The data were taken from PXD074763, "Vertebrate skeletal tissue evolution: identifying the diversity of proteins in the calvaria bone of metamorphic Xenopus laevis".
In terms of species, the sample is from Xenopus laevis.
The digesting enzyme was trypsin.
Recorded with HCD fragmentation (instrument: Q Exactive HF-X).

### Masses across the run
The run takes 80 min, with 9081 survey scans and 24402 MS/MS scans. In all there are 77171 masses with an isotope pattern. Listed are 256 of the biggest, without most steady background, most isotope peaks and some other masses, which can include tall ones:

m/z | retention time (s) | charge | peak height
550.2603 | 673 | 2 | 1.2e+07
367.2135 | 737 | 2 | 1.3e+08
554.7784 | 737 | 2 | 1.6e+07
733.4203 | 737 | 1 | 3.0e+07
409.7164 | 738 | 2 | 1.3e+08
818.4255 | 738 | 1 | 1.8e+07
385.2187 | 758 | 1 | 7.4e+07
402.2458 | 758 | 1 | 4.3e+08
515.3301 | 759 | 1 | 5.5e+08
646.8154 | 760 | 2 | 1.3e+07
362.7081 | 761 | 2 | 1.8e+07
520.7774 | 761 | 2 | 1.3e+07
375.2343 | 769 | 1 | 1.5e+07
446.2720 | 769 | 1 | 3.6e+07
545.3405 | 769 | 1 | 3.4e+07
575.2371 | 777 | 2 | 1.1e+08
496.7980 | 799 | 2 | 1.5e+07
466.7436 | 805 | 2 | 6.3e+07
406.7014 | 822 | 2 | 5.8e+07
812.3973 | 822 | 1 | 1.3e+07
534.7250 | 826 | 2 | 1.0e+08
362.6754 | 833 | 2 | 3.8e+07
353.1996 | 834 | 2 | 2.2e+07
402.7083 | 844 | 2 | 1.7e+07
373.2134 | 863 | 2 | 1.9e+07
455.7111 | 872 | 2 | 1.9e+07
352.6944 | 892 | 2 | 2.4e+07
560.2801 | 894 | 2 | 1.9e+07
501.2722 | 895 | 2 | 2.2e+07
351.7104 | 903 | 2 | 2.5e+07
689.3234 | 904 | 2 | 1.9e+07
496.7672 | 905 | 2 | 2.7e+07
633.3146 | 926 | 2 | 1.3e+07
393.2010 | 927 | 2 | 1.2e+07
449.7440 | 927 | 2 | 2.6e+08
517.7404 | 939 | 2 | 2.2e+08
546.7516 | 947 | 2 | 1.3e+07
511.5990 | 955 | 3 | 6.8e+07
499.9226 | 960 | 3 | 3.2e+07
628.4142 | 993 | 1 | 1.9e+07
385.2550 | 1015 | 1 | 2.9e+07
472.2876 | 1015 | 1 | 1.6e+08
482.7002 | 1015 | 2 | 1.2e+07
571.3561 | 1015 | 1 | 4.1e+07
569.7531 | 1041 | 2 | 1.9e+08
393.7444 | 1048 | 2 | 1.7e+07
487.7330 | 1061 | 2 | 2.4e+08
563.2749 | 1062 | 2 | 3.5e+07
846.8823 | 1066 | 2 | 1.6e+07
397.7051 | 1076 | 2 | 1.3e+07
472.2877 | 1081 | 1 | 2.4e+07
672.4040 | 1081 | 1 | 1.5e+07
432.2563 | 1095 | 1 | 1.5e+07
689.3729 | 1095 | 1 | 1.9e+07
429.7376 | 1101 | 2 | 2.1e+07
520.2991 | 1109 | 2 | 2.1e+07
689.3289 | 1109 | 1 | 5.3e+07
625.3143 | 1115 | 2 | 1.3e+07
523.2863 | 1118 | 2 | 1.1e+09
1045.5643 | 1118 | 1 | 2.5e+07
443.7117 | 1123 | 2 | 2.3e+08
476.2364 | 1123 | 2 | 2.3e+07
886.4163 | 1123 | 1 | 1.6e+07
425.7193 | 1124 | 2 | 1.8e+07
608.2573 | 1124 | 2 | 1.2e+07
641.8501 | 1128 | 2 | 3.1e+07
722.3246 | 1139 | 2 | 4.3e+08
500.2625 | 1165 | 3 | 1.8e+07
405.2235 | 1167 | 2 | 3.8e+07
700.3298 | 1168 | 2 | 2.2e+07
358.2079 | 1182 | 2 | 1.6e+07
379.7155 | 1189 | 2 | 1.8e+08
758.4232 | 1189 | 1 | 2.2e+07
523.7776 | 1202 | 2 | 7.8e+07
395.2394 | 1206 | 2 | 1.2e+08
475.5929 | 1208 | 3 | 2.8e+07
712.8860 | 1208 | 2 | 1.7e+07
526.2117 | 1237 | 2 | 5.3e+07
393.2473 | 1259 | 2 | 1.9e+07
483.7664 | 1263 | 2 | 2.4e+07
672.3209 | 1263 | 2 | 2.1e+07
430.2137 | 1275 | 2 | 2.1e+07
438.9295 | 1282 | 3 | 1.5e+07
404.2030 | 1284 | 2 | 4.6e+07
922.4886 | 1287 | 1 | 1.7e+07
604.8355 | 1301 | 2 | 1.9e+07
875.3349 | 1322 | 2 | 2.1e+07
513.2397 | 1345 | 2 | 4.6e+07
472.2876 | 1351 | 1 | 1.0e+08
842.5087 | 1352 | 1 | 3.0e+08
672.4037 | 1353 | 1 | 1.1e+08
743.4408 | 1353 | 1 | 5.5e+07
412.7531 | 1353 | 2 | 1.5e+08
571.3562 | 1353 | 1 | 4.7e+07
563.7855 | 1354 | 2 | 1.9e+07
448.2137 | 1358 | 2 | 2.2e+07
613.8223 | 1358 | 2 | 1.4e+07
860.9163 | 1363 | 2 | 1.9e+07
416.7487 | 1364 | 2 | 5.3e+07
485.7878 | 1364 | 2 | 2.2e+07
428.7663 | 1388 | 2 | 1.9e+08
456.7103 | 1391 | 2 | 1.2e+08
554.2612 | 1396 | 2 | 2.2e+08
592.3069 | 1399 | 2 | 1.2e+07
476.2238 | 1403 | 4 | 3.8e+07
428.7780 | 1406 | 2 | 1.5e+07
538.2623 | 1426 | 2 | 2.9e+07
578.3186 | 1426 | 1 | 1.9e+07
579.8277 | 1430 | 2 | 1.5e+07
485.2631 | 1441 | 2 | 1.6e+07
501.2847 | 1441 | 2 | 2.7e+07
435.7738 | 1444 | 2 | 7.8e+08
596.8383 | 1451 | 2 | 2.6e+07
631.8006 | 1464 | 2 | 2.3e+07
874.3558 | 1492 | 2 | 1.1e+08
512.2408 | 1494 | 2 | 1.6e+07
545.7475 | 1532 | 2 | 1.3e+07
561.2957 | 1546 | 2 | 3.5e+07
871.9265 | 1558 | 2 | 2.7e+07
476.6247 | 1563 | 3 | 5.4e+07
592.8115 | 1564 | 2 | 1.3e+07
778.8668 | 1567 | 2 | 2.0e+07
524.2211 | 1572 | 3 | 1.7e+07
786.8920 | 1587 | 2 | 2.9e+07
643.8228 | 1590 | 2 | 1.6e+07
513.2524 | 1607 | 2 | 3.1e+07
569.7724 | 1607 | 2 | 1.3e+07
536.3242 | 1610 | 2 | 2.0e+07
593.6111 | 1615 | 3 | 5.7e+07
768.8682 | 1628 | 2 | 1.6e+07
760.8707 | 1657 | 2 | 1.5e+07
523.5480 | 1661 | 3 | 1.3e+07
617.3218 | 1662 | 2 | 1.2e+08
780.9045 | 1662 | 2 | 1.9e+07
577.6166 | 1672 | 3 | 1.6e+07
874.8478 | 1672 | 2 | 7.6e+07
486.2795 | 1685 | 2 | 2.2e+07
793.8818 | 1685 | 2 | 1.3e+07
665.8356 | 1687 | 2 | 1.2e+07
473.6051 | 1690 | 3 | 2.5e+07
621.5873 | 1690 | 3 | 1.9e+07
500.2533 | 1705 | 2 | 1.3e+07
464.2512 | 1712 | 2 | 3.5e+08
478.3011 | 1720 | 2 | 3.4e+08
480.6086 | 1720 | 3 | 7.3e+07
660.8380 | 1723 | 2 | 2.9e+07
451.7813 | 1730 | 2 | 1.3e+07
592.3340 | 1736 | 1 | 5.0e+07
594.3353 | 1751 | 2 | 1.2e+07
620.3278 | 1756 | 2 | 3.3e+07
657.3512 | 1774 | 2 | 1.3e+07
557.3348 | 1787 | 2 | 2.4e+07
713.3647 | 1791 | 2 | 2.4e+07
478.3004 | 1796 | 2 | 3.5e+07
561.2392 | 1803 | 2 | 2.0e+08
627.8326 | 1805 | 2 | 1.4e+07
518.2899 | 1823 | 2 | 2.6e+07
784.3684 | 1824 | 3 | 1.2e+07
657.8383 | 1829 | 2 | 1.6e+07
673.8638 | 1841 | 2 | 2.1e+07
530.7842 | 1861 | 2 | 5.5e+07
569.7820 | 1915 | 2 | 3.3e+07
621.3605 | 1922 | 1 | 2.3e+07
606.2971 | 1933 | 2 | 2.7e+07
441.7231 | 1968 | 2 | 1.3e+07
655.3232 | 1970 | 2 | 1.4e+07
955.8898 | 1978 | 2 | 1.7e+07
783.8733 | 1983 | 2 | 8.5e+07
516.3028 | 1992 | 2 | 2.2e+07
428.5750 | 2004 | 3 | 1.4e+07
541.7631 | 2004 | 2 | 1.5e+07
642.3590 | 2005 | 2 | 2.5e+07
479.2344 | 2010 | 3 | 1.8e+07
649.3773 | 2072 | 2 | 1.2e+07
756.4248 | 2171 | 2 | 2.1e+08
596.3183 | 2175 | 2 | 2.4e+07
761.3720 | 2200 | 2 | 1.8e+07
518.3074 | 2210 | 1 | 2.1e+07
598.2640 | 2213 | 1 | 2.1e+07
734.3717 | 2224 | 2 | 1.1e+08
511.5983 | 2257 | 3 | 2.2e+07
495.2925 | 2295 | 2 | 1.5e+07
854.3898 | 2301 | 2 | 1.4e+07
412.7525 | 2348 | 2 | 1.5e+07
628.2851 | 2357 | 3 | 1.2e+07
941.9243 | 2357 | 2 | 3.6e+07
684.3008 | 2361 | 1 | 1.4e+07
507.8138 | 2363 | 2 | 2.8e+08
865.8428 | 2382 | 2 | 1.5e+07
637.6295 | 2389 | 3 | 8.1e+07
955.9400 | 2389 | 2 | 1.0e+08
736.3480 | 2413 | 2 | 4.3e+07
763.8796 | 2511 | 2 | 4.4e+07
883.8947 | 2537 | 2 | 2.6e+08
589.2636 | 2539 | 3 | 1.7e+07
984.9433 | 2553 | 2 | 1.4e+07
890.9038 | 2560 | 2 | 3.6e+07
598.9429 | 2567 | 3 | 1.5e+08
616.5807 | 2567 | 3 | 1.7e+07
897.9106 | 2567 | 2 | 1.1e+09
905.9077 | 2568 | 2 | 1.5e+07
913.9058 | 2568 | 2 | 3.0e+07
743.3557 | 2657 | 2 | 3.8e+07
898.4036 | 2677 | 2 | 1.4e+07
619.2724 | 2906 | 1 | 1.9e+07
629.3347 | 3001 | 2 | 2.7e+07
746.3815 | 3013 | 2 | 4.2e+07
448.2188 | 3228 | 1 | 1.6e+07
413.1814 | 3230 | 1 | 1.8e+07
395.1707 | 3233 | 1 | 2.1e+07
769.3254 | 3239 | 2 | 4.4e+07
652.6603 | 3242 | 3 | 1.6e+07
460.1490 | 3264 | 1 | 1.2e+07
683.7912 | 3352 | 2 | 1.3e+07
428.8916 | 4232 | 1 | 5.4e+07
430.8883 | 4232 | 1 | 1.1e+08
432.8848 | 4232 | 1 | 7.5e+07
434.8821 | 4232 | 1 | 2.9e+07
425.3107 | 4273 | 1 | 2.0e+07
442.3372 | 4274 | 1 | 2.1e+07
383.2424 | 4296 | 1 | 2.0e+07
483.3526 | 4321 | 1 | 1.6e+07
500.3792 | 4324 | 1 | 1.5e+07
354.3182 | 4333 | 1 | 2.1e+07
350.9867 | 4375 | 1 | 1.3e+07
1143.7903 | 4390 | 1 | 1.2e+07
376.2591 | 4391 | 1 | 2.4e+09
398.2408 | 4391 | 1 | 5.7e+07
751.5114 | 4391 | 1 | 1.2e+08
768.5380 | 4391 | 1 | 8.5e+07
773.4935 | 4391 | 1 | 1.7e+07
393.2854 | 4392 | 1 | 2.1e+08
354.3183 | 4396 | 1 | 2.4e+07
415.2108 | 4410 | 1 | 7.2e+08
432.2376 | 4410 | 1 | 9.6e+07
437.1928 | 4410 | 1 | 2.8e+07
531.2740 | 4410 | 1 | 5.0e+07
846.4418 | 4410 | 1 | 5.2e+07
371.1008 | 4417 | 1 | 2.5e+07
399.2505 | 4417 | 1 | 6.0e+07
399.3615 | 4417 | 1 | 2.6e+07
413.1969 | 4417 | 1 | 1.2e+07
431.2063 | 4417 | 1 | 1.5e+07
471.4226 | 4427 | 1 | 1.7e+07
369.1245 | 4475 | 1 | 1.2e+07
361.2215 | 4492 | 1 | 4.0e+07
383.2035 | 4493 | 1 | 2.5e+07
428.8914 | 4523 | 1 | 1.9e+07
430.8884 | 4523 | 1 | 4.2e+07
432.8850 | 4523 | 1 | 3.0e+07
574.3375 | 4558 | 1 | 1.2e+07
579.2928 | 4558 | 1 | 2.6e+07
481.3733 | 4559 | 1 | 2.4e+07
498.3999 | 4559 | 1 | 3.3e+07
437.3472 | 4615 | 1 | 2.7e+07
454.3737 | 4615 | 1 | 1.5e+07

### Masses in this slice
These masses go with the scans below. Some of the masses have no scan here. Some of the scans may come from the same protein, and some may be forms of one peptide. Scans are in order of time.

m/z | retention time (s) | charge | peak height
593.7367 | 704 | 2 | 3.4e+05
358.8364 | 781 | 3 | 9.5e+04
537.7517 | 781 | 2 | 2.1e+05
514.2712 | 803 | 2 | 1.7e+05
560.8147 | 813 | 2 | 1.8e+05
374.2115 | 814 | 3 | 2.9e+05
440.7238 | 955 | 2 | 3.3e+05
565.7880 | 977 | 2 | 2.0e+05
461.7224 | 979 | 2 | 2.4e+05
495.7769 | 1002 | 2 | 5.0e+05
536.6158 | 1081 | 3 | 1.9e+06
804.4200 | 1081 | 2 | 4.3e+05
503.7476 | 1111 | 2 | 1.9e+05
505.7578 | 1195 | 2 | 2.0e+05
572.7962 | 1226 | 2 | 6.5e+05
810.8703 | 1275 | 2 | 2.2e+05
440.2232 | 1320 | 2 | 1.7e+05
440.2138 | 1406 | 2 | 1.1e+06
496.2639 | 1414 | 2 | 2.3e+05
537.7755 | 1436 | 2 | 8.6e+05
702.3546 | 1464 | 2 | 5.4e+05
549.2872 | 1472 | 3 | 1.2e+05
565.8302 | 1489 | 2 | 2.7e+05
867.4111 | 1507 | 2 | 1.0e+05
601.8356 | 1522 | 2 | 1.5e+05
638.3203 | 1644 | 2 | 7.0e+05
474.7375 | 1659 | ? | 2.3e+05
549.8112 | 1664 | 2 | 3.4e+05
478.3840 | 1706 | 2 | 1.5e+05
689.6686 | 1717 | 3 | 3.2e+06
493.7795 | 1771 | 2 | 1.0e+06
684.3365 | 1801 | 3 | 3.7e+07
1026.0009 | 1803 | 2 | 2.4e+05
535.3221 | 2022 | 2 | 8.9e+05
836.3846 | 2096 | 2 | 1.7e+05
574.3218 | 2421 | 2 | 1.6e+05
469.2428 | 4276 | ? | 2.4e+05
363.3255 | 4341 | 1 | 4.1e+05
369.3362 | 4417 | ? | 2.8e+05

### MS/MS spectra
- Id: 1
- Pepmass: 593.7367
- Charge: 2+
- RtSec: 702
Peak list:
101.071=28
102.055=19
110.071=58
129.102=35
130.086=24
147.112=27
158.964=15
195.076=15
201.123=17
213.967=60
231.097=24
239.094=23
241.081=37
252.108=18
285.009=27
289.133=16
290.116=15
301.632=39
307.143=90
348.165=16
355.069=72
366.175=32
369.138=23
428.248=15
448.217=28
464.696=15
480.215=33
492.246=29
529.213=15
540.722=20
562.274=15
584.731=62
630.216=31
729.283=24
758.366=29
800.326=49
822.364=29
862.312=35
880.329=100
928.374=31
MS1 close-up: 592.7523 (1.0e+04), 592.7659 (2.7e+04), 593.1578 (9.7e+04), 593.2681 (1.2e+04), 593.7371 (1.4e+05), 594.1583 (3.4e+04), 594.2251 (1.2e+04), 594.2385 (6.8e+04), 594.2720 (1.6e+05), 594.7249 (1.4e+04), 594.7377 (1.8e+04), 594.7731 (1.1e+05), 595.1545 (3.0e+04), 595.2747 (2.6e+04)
Assignment: EEQAVEGDC(+57.02)K, carrying a sodium ion in place of a proton (+21.982 Da) at an undetermined site, probability 90%
Ions assigned: 101.071 imm Q | 102.055 a1 | 129.102 y1-H2O | 130.086 y1-NH3 | 147.112 y1 | 231.097 a2 | 241.081 b2-H2O | 289.133 y2-H2O | 290.116 y2-NH3 | 307.143 y2 | 355.069 int. GD(+21.98)C(+57.02) | 369.138 b3-H2O | 464.696 y8(2+) | 529.213 y9(2+) | 584.731 prec-H2O(2+) | 630.216 y5 | 729.283 y6 | 800.326 y7 | 862.312 b8-H2O | 880.329 b8 | 928.374 y8

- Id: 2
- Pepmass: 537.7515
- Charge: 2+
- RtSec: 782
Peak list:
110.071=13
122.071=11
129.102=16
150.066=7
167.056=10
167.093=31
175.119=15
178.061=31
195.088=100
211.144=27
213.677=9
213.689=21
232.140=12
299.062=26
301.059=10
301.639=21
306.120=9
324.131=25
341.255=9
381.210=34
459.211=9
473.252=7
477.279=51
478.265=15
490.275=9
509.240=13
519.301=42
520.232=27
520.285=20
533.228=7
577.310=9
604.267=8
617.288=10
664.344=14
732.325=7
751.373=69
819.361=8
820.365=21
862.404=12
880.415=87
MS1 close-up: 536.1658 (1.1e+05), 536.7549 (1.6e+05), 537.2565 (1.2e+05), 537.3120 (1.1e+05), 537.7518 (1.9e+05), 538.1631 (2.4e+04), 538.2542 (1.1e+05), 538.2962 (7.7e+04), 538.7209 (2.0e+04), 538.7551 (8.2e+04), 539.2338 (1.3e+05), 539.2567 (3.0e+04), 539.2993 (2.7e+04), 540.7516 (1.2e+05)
Assignment: GHESSSPAFR, probability 99%
Ions assigned: 110.071 imm H | 167.093 a2 | 175.119 y1 | 195.088 b2 | 306.120 b3-H2O | 324.131 b3 | 473.252 y4-NH3 | 490.275 y4 | 509.240 y9(2+) | 577.310 y5 | 664.344 y6 | 751.373 y7 | 862.404 y8-H2O | 880.415 y8

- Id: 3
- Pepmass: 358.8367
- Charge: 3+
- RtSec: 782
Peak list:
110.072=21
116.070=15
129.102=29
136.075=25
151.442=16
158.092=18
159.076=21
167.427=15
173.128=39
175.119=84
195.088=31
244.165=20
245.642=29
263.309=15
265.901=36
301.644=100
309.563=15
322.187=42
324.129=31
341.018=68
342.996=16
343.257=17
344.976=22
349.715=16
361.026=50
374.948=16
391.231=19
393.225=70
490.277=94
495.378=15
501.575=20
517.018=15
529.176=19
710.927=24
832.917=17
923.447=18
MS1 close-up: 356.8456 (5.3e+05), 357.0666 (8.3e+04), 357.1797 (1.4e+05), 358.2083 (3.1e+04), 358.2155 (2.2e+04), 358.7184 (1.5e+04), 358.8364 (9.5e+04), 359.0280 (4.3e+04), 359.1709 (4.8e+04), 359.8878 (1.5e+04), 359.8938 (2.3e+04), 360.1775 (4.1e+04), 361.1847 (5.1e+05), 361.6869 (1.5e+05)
The same neutral mass as scan 2, at another charge and at about the same time. Recurring here: scan 2's b2, b3, y1 and y4.
Assignment: GHESSSPAFR, probability 99%
Ions assigned: 110.072 imm H | 158.092 y1-NH3 | 175.119 y1 | 195.088 b2 | 245.642 y4(2+) | 322.187 y2 | 324.129 b3 | 393.225 y3 | 490.277 y4

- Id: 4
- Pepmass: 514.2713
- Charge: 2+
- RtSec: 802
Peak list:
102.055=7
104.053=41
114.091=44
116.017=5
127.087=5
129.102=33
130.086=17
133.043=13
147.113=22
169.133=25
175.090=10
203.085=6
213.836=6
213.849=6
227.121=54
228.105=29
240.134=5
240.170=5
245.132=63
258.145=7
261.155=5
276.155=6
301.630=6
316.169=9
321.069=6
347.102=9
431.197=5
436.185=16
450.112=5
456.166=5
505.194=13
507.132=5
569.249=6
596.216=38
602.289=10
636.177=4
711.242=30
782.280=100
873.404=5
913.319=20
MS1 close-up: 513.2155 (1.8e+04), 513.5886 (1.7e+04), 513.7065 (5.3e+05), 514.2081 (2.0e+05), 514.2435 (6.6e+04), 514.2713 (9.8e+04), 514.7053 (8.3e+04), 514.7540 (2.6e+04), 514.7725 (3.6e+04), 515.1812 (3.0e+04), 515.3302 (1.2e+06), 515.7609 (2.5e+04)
Assignment: C(+57.02)SAHIVVNK, probability 90%
Ions assigned: 129.102 y1-H2O | 130.086 y1-NH3 | 133.043 a1 | 147.113 y1 | 261.155 y2 | 456.166 b4 | 569.249 b5

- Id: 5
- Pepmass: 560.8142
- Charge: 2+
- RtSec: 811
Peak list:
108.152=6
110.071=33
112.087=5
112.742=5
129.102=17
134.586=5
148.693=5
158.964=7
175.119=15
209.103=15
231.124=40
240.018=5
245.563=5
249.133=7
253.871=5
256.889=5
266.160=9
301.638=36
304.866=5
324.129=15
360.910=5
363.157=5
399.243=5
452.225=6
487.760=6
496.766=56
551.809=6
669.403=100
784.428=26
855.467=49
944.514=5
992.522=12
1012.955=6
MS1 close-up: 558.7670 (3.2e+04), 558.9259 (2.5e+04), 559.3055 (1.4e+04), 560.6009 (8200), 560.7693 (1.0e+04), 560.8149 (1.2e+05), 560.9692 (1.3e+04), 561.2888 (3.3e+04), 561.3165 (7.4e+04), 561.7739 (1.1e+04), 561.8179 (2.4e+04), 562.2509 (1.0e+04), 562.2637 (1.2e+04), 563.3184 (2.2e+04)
Assignment: KHADPNALVR, probability 99%
Ions assigned: 110.071 imm H | 112.087 imm R-NH3 | 175.119 y1 | 209.103 int. HA | 249.133 b2-NH3 | 266.160 b2 | 324.129 int. HAD | 452.225 b4 | 487.760 y9-H2O(2+) | 496.766 y9(2+) | 551.809 prec-H2O(2+) | 669.403 y6 | 784.428 y7 | 855.467 y8 | 992.522 y9

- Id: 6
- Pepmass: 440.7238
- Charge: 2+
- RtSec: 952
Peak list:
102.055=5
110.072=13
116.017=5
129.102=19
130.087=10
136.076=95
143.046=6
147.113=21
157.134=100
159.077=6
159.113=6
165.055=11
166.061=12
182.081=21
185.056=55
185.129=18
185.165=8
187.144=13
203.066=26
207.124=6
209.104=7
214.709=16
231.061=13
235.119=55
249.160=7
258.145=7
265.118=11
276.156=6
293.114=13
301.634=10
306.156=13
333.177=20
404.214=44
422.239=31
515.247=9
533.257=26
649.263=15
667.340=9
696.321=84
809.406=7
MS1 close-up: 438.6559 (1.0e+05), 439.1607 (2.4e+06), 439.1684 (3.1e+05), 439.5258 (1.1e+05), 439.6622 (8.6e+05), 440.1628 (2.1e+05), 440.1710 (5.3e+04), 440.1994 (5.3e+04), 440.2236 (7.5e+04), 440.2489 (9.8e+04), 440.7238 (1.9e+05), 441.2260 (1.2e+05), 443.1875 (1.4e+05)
Assignment: ALYEAGEK, probability 99%
Ions assigned: 102.055 imm E | 129.102 y1-H2O | 130.087 y1-NH3 | 136.076 imm Y | 147.113 y1 | 157.134 a2 | 185.129 b2 | 258.145 y2-H2O | 265.118 int. YE-CO | 276.156 y2 | 293.114 int. YE | 333.177 y3 | 404.214 y4 | 515.247 y5-H2O | 533.257 y5 | 696.321 y6 | 809.406 y7

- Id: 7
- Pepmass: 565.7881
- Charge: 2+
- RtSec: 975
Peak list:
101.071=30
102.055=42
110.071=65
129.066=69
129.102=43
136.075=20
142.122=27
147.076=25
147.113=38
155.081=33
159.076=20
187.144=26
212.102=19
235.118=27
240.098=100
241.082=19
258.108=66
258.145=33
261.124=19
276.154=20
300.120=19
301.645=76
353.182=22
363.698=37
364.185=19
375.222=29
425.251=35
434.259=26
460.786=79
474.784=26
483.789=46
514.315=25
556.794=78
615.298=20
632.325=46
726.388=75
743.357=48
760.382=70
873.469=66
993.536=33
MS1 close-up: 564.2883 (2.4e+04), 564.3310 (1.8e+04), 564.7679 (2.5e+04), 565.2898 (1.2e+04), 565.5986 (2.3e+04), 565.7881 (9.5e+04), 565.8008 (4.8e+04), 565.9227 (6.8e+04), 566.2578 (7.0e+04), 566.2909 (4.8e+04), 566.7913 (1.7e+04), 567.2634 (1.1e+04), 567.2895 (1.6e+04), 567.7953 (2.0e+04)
Assignment: EQIQQEVEK, probability 99%
Ions assigned: 101.071 imm Q | 102.055 a1 | 129.102 y1-H2O | 147.113 y1 | 240.098 b2-H2O | 241.082 b2-NH3 | 258.108 b2 | 258.145 y2-H2O | 276.154 y2 | 353.182 b3-H2O | 375.222 y3 | 615.298 y5-NH3 | 632.325 y5 | 743.357 y6-NH3 | 760.382 y6 | 873.469 y7

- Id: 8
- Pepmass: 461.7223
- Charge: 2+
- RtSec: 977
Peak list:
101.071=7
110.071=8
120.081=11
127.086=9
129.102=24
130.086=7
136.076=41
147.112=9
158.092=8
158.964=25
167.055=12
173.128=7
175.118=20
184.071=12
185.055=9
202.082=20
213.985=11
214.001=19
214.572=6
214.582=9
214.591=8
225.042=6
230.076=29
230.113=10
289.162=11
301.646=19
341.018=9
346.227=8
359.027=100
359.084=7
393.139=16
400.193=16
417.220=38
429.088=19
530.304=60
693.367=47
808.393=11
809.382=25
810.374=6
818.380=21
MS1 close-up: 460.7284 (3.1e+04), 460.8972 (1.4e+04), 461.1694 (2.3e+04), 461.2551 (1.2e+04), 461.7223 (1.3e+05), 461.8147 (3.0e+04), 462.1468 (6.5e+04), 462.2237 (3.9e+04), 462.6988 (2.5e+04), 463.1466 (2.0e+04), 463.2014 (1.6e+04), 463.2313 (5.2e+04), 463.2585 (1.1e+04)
Assignment: NDYIQNR, probability 50% or NDYLQNR, probability 50%
Leucine and isoleucine cannot be told apart here.
Ions assigned, assuming the first: 101.071 imm Q | 136.076 imm Y | 158.092 y1-NH3 | 175.118 y1 | 202.082 a2 | 230.076 b2 | 289.162 y2 | 393.139 b3 | 400.193 y3-NH3 | 417.220 y3 | 530.304 y4 | 693.367 y5 | 808.393 y6

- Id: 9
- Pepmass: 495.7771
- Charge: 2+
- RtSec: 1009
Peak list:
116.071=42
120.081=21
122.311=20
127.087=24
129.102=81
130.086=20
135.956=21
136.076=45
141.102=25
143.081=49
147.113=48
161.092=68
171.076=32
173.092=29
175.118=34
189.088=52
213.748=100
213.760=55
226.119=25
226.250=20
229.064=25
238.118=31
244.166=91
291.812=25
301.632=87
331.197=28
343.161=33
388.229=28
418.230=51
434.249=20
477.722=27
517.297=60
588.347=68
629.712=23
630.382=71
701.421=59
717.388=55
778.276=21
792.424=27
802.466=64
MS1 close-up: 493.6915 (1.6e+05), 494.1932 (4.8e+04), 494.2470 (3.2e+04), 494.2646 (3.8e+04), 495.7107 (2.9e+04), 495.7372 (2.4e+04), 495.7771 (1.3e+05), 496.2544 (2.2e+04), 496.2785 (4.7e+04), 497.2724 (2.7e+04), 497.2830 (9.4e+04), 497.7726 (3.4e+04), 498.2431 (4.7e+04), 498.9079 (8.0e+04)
Assignment: no peptide assigned

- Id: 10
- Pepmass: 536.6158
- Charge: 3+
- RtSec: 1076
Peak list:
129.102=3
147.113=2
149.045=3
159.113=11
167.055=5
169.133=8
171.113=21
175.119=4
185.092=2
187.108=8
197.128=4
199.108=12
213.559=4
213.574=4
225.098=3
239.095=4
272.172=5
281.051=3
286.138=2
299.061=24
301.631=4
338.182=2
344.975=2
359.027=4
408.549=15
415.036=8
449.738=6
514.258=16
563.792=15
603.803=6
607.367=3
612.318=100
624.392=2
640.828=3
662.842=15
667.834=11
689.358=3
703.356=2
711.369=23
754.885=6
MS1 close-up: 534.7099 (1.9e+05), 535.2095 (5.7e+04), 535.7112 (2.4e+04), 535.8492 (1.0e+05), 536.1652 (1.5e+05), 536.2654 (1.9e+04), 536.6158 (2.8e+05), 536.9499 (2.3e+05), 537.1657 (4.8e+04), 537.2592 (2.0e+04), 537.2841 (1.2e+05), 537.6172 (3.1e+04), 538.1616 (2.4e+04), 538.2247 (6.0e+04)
Assignment: VSPTPVENC(+57.02)PVRPR, probability 99%
Ions assigned: 159.113 a2 | 169.133 int. PV-CO | 171.113 int. PT-CO | 175.119 y1 | 185.092 int. SP | 187.108 b2 | 197.128 int. PV | 199.108 int. PT | 272.172 y2 | 286.138 int. SPT | 449.738 y7(2+) | 514.258 y8(2+) | 563.792 y9(2+) | 603.803 y10-NH3(2+) | 607.367 y5-NH3 | 612.318 y10(2+) | 624.392 y5 | 662.842 y11(2+) | 711.369 y12(2+) | 754.885 y13(2+)

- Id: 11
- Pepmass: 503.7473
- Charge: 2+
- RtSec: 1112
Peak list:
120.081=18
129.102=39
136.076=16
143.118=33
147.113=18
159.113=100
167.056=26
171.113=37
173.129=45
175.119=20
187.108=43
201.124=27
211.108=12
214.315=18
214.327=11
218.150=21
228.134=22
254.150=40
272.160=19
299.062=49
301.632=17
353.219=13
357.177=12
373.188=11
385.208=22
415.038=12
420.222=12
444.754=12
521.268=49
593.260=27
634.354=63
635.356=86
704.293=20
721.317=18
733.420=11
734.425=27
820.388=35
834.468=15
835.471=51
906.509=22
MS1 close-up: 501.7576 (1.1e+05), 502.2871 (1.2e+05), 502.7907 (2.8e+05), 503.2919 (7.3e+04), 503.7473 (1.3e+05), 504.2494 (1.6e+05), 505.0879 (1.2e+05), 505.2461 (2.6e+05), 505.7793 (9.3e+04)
Assignment: SVVQEMDAK, probability 99%
Ions assigned: 129.102 y1-H2O | 147.113 y1 | 159.113 a2 | 187.108 b2 | 201.124 y2-NH3 | 218.150 y2 | 357.177 int. VQE | 593.260 y5 | 704.293 y6-NH3 | 721.317 y6 | 820.388 y7

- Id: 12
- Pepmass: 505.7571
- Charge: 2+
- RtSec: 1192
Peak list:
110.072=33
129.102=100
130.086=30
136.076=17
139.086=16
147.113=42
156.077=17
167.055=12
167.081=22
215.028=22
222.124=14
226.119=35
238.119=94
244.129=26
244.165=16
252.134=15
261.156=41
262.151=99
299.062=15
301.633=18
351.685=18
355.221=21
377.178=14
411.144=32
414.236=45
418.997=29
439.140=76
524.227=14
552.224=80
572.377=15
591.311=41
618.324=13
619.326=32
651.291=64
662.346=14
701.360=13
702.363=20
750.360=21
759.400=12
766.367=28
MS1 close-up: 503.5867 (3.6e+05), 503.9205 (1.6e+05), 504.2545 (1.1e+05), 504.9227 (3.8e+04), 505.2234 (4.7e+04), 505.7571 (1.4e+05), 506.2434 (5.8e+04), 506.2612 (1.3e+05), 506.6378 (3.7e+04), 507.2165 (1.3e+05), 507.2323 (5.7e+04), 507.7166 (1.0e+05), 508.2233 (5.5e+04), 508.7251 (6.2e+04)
Relative to scan 4, this peptide measures about 17.03 Da lighter. The peaks in common include scan 4's y1 and y2. Shifted by that mass: scan 4's b4 to 439.140, b5 to 552.224.
Assignment: C(+39.99)SAHIVVNK, probability 70%
Ions assigned: 110.072 imm H | 129.102 y1-H2O | 130.086 y1-NH3 | 147.113 y1 | 244.129 y2-NH3 | 261.156 y2 | 355.221 y6(2+) | 411.144 a4 | 439.140 b4 | 524.227 a5 | 552.224 b5 | 572.377 y5 | 651.291 b6 | 750.360 b7

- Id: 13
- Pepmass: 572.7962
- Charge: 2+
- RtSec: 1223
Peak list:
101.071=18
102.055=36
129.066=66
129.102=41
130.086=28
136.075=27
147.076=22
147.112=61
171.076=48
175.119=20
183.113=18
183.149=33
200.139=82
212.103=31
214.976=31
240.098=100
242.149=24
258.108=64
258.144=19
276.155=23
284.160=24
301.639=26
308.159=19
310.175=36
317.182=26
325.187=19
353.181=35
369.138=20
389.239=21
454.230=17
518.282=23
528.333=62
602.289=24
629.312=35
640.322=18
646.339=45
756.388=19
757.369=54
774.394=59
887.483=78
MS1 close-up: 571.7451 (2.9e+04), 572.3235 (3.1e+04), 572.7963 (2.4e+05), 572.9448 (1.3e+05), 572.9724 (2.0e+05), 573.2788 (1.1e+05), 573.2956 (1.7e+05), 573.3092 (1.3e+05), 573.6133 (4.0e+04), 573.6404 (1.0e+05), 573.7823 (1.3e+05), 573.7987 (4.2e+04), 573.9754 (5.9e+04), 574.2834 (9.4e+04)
Assignment: EQIQQELEK, probability 99%
Ions assigned: 101.071 imm Q | 102.055 a1 | 129.102 y1-H2O | 130.086 y1-NH3 | 147.112 y1 | 240.098 b2-H2O | 242.149 int. QI | 258.108 b2 | 258.144 y2-H2O | 276.155 y2 | 353.181 b3-H2O | 389.239 y3 | 518.282 y4 | 629.312 y5-NH3 | 646.339 y5 | 756.388 y6-H2O | 757.369 y6-NH3 | 774.394 y6 | 887.483 y7

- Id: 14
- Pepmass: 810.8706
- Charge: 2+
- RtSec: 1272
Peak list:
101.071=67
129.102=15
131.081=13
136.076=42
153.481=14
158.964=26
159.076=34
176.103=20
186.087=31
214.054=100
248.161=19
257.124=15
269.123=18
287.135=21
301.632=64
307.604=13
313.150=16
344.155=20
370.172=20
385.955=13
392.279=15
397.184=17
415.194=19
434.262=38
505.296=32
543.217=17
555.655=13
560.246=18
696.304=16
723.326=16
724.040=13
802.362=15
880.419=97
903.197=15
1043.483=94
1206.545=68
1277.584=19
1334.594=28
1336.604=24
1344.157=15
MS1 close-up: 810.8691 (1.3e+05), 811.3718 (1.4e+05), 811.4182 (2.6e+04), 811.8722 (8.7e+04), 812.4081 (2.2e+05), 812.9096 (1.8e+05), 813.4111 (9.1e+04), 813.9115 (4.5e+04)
Assignment: TGQGAYYGSC(+57.02)AASVTK, probability 99%
Ions assigned: 101.071 imm Q | 129.102 y1-H2O | 131.081 a2 | 136.076 imm Y | 159.076 b2 | 186.087 int. GQ | 248.161 y2 | 257.124 int. QGA | 269.123 b3-H2O | 287.135 b3 | 344.155 b4 | 397.184 b5-H2O | 415.194 b5 | 434.262 y4 | 505.296 y5 | 560.246 b6-H2O | 723.326 y14-NH3(2+) | 802.362 prec-NH3(2+) | 880.419 y9 | 1043.483 y10 | 1206.545 y11 | 1277.584 y12 | 1334.594 y13

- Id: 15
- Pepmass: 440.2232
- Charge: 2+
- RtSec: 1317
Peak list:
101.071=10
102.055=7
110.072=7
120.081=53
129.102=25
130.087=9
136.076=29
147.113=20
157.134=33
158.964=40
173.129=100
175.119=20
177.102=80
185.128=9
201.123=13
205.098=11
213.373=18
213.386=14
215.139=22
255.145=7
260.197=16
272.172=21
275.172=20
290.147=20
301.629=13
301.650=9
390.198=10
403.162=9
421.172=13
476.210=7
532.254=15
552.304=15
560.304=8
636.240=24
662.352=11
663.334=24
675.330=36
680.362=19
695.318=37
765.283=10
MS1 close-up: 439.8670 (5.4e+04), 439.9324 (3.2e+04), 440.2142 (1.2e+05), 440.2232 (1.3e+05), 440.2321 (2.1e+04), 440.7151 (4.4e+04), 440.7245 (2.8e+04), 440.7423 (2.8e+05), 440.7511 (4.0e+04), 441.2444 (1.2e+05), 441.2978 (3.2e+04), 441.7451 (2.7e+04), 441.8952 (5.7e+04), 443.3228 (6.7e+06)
Assignment: ALYMEPR, probability 90%
Ions assigned: 102.055 imm E | 136.076 imm Y | 157.134 a2 | 175.119 y1 | 185.128 b2 | 255.145 y2-NH3 | 272.172 y2 | 532.254 y4 | 695.318 y5

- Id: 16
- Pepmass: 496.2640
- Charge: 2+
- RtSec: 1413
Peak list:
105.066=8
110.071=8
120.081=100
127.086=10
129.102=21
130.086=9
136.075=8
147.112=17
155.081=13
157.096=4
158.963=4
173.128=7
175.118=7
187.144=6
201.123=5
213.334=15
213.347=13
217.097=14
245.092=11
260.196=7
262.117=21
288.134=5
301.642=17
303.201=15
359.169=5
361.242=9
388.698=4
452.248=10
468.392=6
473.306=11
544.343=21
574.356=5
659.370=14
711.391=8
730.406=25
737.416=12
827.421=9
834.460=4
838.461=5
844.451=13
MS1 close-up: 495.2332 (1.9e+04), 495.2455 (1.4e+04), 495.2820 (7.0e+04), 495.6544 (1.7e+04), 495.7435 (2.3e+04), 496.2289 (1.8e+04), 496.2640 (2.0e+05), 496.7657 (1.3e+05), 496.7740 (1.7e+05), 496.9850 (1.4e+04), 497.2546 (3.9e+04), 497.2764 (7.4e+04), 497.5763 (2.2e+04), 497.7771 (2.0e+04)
Assignment: FNADAGIGVK, probability 99%
Ions assigned: 120.081 imm F | 129.102 y1-H2O | 130.086 y1-NH3 | 147.112 y1 | 157.096 int. GV | 245.092 b2-NH3 | 262.117 b2 | 303.201 y3 | 473.306 y5 | 544.343 y6 | 659.370 y7 | 730.406 y8 | 844.451 y9

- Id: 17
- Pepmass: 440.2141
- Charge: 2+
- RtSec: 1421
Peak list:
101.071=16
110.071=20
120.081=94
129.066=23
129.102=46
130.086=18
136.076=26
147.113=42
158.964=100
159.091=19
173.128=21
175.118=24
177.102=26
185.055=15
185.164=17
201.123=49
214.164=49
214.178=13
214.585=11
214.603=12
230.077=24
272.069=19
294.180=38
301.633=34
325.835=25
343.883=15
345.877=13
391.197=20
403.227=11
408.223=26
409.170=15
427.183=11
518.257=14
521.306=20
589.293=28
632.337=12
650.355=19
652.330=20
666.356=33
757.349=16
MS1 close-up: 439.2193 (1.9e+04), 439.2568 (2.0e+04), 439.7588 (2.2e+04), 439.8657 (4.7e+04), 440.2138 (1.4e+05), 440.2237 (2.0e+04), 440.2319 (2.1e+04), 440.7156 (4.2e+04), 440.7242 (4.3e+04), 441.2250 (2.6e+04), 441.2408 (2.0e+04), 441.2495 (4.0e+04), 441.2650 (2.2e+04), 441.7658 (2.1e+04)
Assignment: DNELNFK, probability 90%
Ions assigned: 120.081 imm F | 129.102 y1-H2O | 130.086 y1-NH3 | 147.113 y1 | 230.077 b2 | 294.180 y2 | 391.197 y3-NH3 | 408.223 y3 | 521.306 y4 | 632.337 y5-H2O | 650.355 y5

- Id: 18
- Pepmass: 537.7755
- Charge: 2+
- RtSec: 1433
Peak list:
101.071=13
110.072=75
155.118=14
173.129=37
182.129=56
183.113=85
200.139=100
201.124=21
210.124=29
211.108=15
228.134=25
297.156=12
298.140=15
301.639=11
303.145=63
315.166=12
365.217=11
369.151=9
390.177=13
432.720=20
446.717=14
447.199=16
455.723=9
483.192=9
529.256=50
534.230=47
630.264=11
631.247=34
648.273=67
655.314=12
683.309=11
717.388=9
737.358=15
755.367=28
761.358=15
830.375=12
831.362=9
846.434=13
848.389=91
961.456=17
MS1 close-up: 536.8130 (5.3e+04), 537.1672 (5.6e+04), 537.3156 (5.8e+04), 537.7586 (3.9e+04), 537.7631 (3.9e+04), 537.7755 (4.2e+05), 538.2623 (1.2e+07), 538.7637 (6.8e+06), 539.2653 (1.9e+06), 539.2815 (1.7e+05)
Assignment: IDESVDQLR, probability 90%
Ions assigned: 101.071 imm Q | 201.124 a2 | 211.108 b2-H2O | 529.256 prec-NH3(2+) | 717.388 y6 | 846.434 y7 | 961.456 y8

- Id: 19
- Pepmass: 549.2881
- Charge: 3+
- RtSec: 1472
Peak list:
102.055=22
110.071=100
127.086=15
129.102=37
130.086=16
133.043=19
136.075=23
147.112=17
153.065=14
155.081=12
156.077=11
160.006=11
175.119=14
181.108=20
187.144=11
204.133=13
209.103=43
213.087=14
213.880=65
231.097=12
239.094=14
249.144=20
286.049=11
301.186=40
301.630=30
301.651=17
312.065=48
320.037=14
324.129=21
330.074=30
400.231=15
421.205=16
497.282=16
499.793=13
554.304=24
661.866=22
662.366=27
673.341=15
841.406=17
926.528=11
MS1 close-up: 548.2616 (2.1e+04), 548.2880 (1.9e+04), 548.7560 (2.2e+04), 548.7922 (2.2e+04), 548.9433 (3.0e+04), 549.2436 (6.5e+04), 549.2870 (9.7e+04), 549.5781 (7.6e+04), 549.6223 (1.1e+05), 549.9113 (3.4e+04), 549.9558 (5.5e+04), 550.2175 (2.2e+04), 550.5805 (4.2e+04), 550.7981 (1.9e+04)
Assignment: HADPN(+0.98)ALVRPLC(+57.02)PGK, probability 80%
Ions assigned: 110.071 imm H | 129.102 y1-H2O | 130.086 y1-NH3 | 133.043 imm C(cam) | 147.112 y1 | 181.108 a2 | 204.133 y2 | 209.103 b2 | 301.186 y3 | 324.129 b3 | 661.866 y12(2+) | 662.366 y12(2+) isotope | 673.341 b12(2+) | 926.528 y8

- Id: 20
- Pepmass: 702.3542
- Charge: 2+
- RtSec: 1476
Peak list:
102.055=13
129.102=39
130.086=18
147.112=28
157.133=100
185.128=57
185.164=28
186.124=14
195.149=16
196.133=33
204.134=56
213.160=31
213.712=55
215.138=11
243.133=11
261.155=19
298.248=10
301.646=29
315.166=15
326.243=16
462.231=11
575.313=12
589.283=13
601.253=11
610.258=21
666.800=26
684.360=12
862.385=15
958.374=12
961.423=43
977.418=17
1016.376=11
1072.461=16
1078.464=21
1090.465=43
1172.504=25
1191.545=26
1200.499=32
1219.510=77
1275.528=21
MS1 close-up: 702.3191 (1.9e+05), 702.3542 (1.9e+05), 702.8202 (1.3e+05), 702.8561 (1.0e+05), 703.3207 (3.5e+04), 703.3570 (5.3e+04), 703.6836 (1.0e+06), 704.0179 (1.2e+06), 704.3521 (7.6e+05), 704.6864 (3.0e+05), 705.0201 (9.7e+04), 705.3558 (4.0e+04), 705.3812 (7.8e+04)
Assignment: none found

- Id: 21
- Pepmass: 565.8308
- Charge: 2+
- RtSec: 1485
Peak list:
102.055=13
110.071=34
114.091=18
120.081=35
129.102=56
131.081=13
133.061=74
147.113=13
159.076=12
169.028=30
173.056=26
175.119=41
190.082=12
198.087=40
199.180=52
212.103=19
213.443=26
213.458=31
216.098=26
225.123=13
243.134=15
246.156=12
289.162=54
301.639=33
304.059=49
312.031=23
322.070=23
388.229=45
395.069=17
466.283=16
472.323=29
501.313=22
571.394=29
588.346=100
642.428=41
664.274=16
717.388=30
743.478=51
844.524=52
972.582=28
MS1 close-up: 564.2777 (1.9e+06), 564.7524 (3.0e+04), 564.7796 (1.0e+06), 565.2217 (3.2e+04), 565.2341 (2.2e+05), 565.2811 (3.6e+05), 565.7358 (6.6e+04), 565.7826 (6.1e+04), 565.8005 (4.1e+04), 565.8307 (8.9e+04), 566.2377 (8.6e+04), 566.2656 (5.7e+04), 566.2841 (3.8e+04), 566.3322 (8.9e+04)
Assignment: ASGATTAVLIAR, probability 99%
Ions assigned: 131.081 a2 | 159.076 b2 | 175.119 y1 | 198.087 b3-H2O | 216.098 b3 | 246.156 y2 | 472.323 y4 | 571.394 y5 | 642.428 y6 | 743.478 y7 | 844.524 y8 | 972.582 y10

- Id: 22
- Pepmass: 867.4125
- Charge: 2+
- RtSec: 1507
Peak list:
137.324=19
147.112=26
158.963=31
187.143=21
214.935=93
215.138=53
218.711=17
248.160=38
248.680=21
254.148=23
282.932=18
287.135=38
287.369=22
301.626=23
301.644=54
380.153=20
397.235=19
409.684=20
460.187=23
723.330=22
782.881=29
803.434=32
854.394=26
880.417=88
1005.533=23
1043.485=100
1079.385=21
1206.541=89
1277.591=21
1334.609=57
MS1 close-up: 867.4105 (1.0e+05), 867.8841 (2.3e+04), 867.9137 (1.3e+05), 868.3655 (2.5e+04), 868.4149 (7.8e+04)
Against scan 14, the neutral mass is about 113.08 Da heavier. Shared peaks include scan 14's y2, y9, y10, y11, y12 and y13.
Assignment: LTGQGAYYGSC(+57.02)AASVTK, probability 99%
Ions assigned: 147.112 y1 | 187.143 a2 | 215.138 b2 | 248.160 y2 | 254.148 b3-H2O | 287.135 int. TGQ | 854.394 b8 | 880.417 y9 | 1043.485 y10 | 1206.541 y11 | 1277.591 y12 | 1334.609 y13

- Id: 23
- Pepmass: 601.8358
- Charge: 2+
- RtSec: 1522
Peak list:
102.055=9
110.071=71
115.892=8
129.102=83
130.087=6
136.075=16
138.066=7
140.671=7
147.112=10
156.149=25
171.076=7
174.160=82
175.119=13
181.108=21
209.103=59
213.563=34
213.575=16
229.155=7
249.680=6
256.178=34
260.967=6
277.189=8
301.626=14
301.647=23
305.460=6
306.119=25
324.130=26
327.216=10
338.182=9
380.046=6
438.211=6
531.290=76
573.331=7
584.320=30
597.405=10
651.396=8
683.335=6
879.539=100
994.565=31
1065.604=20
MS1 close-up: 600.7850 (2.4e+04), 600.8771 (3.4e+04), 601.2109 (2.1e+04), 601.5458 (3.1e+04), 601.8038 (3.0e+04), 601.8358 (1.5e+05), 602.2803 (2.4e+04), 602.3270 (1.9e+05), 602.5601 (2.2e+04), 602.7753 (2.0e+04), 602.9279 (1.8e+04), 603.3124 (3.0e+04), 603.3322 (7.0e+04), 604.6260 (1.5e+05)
Assignment: HADPNALVRPL, probability 99%
Ions assigned: 110.071 imm H | 181.108 a2 | 209.103 b2 | 229.155 y2 | 306.119 b3-H2O | 324.130 b3 | 597.405 y5 | 651.396 int. PNALVR | 879.539 y8 | 994.565 y9 | 1065.604 y10

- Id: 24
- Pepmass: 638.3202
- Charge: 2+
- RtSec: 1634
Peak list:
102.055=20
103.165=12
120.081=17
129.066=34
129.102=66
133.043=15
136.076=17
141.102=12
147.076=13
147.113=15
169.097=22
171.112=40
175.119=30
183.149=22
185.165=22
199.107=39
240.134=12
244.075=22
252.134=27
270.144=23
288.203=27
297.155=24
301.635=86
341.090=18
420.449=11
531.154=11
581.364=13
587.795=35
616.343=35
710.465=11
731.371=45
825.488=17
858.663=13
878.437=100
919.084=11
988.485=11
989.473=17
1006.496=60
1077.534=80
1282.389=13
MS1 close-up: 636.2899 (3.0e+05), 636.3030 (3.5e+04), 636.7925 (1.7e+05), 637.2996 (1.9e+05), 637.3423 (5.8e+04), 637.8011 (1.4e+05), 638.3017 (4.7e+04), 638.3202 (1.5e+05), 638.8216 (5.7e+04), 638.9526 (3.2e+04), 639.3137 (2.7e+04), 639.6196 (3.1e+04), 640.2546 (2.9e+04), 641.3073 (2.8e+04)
Assignment: TPAQFDAQELR, probability 99%
Ions assigned: 102.055 imm E | 120.081 imm F | 141.102 int. PA-CO | 169.097 int. PA | 171.112 a2 | 175.119 y1 | 199.107 b2 | 252.134 b3-H2O | 270.144 b3 | 288.203 y2 | 297.155 int. PAQ | 587.795 y10(2+) | 616.343 y5 | 731.371 y6 | 878.437 y7 | 988.485 y8-H2O | 989.473 y8-NH3 | 1006.496 y8 | 1077.534 y9

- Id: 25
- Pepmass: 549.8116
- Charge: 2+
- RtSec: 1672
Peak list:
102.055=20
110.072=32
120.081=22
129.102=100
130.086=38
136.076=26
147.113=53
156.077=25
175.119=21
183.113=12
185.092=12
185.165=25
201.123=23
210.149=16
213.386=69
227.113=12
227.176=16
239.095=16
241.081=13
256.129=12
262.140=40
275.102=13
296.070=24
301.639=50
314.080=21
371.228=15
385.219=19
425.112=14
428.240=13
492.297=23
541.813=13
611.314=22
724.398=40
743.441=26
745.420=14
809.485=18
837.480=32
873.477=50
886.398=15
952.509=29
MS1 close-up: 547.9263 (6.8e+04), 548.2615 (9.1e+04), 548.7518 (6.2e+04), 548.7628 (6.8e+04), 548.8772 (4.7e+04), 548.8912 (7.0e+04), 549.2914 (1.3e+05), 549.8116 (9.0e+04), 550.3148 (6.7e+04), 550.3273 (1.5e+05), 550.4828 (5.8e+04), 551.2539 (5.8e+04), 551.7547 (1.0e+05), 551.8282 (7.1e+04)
Assignment: DLRPELLDK, probability 99%
Ions assigned: 102.055 imm E | 129.102 y1-H2O | 130.086 y1-NH3 | 147.113 y1 | 201.123 a2 | 262.140 y2 | 385.219 b3 | 492.297 y8(2+) | 611.314 b5 | 724.398 b6 | 809.485 a7 | 837.480 b7 | 952.509 b8

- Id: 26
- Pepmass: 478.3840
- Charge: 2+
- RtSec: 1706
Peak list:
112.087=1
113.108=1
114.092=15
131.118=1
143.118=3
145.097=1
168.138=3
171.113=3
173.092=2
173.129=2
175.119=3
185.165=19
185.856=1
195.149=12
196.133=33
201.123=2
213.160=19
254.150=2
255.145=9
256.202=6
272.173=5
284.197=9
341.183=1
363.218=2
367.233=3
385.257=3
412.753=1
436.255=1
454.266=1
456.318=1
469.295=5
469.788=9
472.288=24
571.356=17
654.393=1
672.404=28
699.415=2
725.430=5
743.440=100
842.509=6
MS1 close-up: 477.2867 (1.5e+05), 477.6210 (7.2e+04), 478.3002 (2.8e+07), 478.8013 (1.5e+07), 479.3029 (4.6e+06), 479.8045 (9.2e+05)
Assignment: no reliable match

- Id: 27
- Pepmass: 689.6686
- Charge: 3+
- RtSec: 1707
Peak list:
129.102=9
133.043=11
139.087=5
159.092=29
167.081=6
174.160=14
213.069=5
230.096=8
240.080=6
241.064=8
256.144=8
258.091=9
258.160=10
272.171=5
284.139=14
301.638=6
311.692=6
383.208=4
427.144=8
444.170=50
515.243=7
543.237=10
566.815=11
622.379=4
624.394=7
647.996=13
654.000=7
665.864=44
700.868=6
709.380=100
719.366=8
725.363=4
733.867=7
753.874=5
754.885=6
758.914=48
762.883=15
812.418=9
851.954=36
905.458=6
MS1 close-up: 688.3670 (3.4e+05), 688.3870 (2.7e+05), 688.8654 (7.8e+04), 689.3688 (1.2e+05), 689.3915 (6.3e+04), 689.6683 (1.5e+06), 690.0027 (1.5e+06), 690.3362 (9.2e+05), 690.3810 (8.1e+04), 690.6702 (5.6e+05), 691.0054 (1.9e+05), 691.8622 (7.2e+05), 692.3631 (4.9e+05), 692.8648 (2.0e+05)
Assignment: C(+57.02)PWVSPTP(+15.99)VENC(+57.02)PVRPR, probability 15% or C(+57.02)PWVSP(+15.99)TPVENC(+57.02)PVRPR, probability 15%
Same sequence; the site is what is uncertain.
Ions assigned, assuming the first: 133.043 a1 | 159.092 imm W | 230.096 a2 | 240.080 b2-H2O | 258.091 b2 | 272.171 y2 | 383.208 int. PWV | 444.170 b3 | 515.243 a4 | 543.237 b4 | 624.394 y5 | 719.366 y12(2+) | 753.874 y13-H2O(2+) | 762.883 y13(2+) | 812.418 y14(2+) | 905.458 y15(2+)

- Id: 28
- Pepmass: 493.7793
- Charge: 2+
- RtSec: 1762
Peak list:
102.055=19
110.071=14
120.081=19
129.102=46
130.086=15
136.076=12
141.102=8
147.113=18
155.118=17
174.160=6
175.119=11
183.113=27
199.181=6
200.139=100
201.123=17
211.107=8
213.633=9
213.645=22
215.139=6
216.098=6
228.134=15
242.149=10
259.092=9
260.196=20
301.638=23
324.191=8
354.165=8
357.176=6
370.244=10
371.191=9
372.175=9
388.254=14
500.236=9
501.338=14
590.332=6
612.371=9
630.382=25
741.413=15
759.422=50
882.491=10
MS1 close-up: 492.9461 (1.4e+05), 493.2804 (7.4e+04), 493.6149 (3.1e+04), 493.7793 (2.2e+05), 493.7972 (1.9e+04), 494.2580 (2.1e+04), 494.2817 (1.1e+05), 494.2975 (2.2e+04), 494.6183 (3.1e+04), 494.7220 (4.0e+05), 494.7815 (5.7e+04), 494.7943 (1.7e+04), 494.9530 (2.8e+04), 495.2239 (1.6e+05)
Assignment: NLEELQLK, probability 99%
Ions assigned: 102.055 imm E | 129.102 y1-H2O | 130.086 y1-NH3 | 147.113 y1 | 200.139 a2 | 211.107 b2-NH3 | 228.134 b2 | 242.149 int. LQ | 259.092 int. EE | 260.196 y2 | 354.165 int. LEE-H2O | 357.176 b3 | 370.244 y3-H2O | 371.191 int. ELQ | 372.175 int. LEE | 388.254 y3 | 500.236 int. EELQ | 501.338 y4 | 612.371 y5-H2O | 630.382 y5 | 741.413 y6-H2O | 759.422 y6

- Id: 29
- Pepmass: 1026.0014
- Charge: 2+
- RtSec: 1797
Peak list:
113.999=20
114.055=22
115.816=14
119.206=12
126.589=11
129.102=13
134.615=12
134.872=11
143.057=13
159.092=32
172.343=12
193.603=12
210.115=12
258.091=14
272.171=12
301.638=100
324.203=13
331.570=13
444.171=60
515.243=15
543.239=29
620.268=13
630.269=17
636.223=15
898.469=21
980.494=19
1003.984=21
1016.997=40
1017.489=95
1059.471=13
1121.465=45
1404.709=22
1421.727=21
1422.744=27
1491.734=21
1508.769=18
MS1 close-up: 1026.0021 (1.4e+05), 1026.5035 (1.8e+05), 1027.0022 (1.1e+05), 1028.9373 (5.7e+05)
Assignment: C(+57.02)PWVSPTPVENC(+57.02)PVRPR, probability 90%
Ions assigned: 159.092 imm W | 258.091 b2 | 272.171 y2 | 444.171 b3 | 515.243 a4 | 543.239 b4 | 630.269 b5 | 898.469 y7 | 1016.997 prec-H2O(2+) | 1017.489 prec-NH3(2+) | 1404.709 y12-NH3 | 1421.727 y12 | 1491.734 y13-NH3 | 1508.769 y13

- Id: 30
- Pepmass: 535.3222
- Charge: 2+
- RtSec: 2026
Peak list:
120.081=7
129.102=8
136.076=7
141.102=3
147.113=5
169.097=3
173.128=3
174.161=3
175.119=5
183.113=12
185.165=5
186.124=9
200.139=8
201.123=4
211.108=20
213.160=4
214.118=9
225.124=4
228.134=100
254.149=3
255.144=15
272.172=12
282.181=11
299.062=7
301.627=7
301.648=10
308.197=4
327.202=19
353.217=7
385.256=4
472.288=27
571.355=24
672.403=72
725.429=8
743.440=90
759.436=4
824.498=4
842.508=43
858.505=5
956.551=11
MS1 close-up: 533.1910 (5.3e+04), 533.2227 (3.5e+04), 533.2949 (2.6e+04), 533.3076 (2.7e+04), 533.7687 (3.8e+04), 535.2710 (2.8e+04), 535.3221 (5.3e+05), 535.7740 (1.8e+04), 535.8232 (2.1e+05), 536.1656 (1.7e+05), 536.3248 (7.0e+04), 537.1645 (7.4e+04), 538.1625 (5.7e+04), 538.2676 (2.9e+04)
Assignment: INVIGTLPSR, probability 85%
Ions assigned: 175.119 y1 | 185.165 int. VI-CO | 186.124 int. NV-CO | 200.139 a2 | 211.108 b2-NH3 | 213.160 int. VI | 214.118 int. NV | 228.134 b2 | 327.202 b3 | 472.288 y4 | 725.429 y7-H2O | 743.440 y7 | 824.498 y8-H2O | 842.508 y8 | 956.551 y9

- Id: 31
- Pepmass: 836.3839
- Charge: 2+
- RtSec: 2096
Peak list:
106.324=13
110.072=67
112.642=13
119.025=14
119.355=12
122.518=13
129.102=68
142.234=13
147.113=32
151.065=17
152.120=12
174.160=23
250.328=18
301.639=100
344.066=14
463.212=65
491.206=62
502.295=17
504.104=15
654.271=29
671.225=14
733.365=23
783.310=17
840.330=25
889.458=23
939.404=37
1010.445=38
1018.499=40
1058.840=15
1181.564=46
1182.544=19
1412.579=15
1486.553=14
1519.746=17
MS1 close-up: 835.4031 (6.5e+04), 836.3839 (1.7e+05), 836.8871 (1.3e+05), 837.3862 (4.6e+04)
Assignment: C(+39.99)PLHYEGVAC(+57.02)QNIK, probability 70%
Ions assigned: 110.072 imm H | 129.102 y1-H2O | 147.113 y1 | 463.212 a4 | 491.206 b4 | 502.295 y4 | 654.271 b5 | 733.365 y6 | 783.310 b6 | 840.330 b7 | 889.458 y8 | 939.404 b8 | 1010.445 b9 | 1018.499 y9 | 1181.564 y10 | 1412.579 b12

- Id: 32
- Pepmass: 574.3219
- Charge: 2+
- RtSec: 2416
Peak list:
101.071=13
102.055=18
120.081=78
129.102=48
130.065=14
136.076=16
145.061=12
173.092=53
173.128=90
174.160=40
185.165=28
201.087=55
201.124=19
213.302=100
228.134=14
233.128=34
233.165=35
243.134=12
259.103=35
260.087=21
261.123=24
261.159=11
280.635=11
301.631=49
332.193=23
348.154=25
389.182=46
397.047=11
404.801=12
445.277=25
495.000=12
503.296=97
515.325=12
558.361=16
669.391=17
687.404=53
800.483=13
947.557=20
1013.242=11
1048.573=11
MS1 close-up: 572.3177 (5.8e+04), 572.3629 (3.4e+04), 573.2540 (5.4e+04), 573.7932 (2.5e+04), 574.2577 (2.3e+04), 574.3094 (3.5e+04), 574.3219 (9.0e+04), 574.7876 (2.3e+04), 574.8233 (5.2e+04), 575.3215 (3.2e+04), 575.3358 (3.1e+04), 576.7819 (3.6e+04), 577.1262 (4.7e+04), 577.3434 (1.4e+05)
Assignment: AEFIEIINAK, probability 99%
Ions assigned: 102.055 imm E | 120.081 imm F | 129.102 y1-H2O | 173.092 a2 | 201.087 b2 | 201.124 y2-NH3 | 332.193 y3 | 348.154 b3 | 445.277 y4 | 558.361 y5 | 669.391 y6-H2O | 687.404 y6 | 800.483 y7 | 947.557 y8

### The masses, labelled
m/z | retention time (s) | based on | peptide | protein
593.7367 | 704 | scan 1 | EEQAVEGDC(+57.02)K and a sodium ion in place of a proton (+21.982 Da), position not fixed by the fragments | Cystatin fetuin-A-type domain-containing protein (A0A974CTW0)
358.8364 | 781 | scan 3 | GHESSSPAFR | thbs2.S
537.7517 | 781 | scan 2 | GHESSSPAFR | thbs2.S
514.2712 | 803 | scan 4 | C(+57.02)SAHIVVNK | kng1.S
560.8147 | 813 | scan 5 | KHADPNALVR | Cystatin fetuin-A-type domain-containing protein (A0A974CTW0)
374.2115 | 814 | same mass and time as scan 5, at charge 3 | KHADPNALVR | Cystatin fetuin-A-type domain-containing protein (A0A974CTW0)
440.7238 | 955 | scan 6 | ALYEAGEK | anxa1.S
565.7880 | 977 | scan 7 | EQIQQEVEK | Apolipoprotein A-IV (Q640E4)
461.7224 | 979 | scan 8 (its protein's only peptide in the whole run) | NDYIQNR (I or L uncertain) | Kinesin motor domain-containing protein (A0A974I656) (rests on one peptide)
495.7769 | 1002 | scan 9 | unknown | -
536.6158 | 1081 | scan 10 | VSPTPVENC(+57.02)PVRPR | Cystatin fetuin-A-type domain-containing protein (A0A974CTW0)
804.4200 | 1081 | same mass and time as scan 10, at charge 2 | VSPTPVENC(+57.02)PVRPR | Cystatin fetuin-A-type domain-containing protein (A0A974CTW0)
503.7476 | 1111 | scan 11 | SVVQEMDAK | Apolipoprotein A-IV (Q640E4)
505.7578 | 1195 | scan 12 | C(+39.99)SAHIVVNK (uncertain) | kng1.S, if the peptide is right
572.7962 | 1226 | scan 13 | EQIQQELEK | a variant or close relative of Apolipoprotein A-IV (Q640E4)
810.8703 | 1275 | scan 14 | TGQGAYYGSC(+57.02)AASVTK | Cystatin fetuin-A-type domain-containing protein (A0A974CTW0)
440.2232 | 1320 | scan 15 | ALYMEPR | ibsp.S
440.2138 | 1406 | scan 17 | DNELNFK | Protein S100-A13-like (A0A8J1LLX8)
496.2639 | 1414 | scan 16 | FNADAGIGVK | c9.L
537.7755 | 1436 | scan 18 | IDESVDQLR | Apolipoprotein A-IV (Q640E4)
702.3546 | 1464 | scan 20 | unknown | -
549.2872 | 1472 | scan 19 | HADPN(+0.98)ALVRPLC(+57.02)PGK (uncertain) | Cystatin fetuin-A-type domain-containing protein (A0A974CTW0), if the peptide is right
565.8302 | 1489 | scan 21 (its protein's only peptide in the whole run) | ASGATTAVLIAR | serpine2.L (rests on one peptide)
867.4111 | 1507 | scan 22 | LTGQGAYYGSC(+57.02)AASVTK | Cystatin fetuin-A-type domain-containing protein (A0A974CTW0)
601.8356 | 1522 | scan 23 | HADPNALVRPL | Cystatin fetuin-A-type domain-containing protein (A0A974CTW0)
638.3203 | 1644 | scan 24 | TPAQFDAQELR | anxa1.S
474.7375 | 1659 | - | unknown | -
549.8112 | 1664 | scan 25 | DLRPELLDK | cpl-1
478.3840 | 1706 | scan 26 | unknown | -
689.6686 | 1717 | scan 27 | C(+57.02)PWVSPTP(+15.99)VENC(+57.02)PVRPR (only a guess) | Cystatin fetuin-A-type domain-containing protein (A0A974CTW0), if the peptide is right
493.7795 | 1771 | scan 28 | NLEELQLK | Apolipoprotein A-IV (Q640E4)
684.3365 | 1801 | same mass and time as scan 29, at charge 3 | C(+57.02)PWVSPTPVENC(+57.02)PVRPR | Cystatin fetuin-A-type domain-containing protein (A0A974CTW0)
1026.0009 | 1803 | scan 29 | C(+57.02)PWVSPTPVENC(+57.02)PVRPR | Cystatin fetuin-A-type domain-containing protein (A0A974CTW0)
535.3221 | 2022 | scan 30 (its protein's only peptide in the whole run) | INVIGTLPSR | Synaptotagmin-like protein 5 (Q7SY69) (rests on one peptide)
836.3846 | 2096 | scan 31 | C(+39.99)PLHYEGVAC(+57.02)QNIK (uncertain) | c9.L, if the peptide is right
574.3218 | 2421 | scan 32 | AEFIEIINAK | tpi1.L
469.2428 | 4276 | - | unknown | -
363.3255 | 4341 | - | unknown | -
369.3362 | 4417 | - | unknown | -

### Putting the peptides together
- Scans 1, 5, 10, 14, 22, 23 and 29: 7 peptides of Cystatin fetuin-A-type domain-containing protein (XELAEV_18029649mg, A0A974CTW0). These scans cover residues 105-131, 240-256 and 336-347 of its 355 residues. Scans 19 and 27 may belong here too.
- Scans 6 and 24: 2 peptides of Annexin (anxa1.S, Q7SZ11). These scans cover residues 109-119 and 200-207 of its 343 residues.
- Scans 7, 11, 13, 18 and 28: 5 peptides of Apolipoprotein A-IV (LOC494693, Q640E4) or of its close relatives.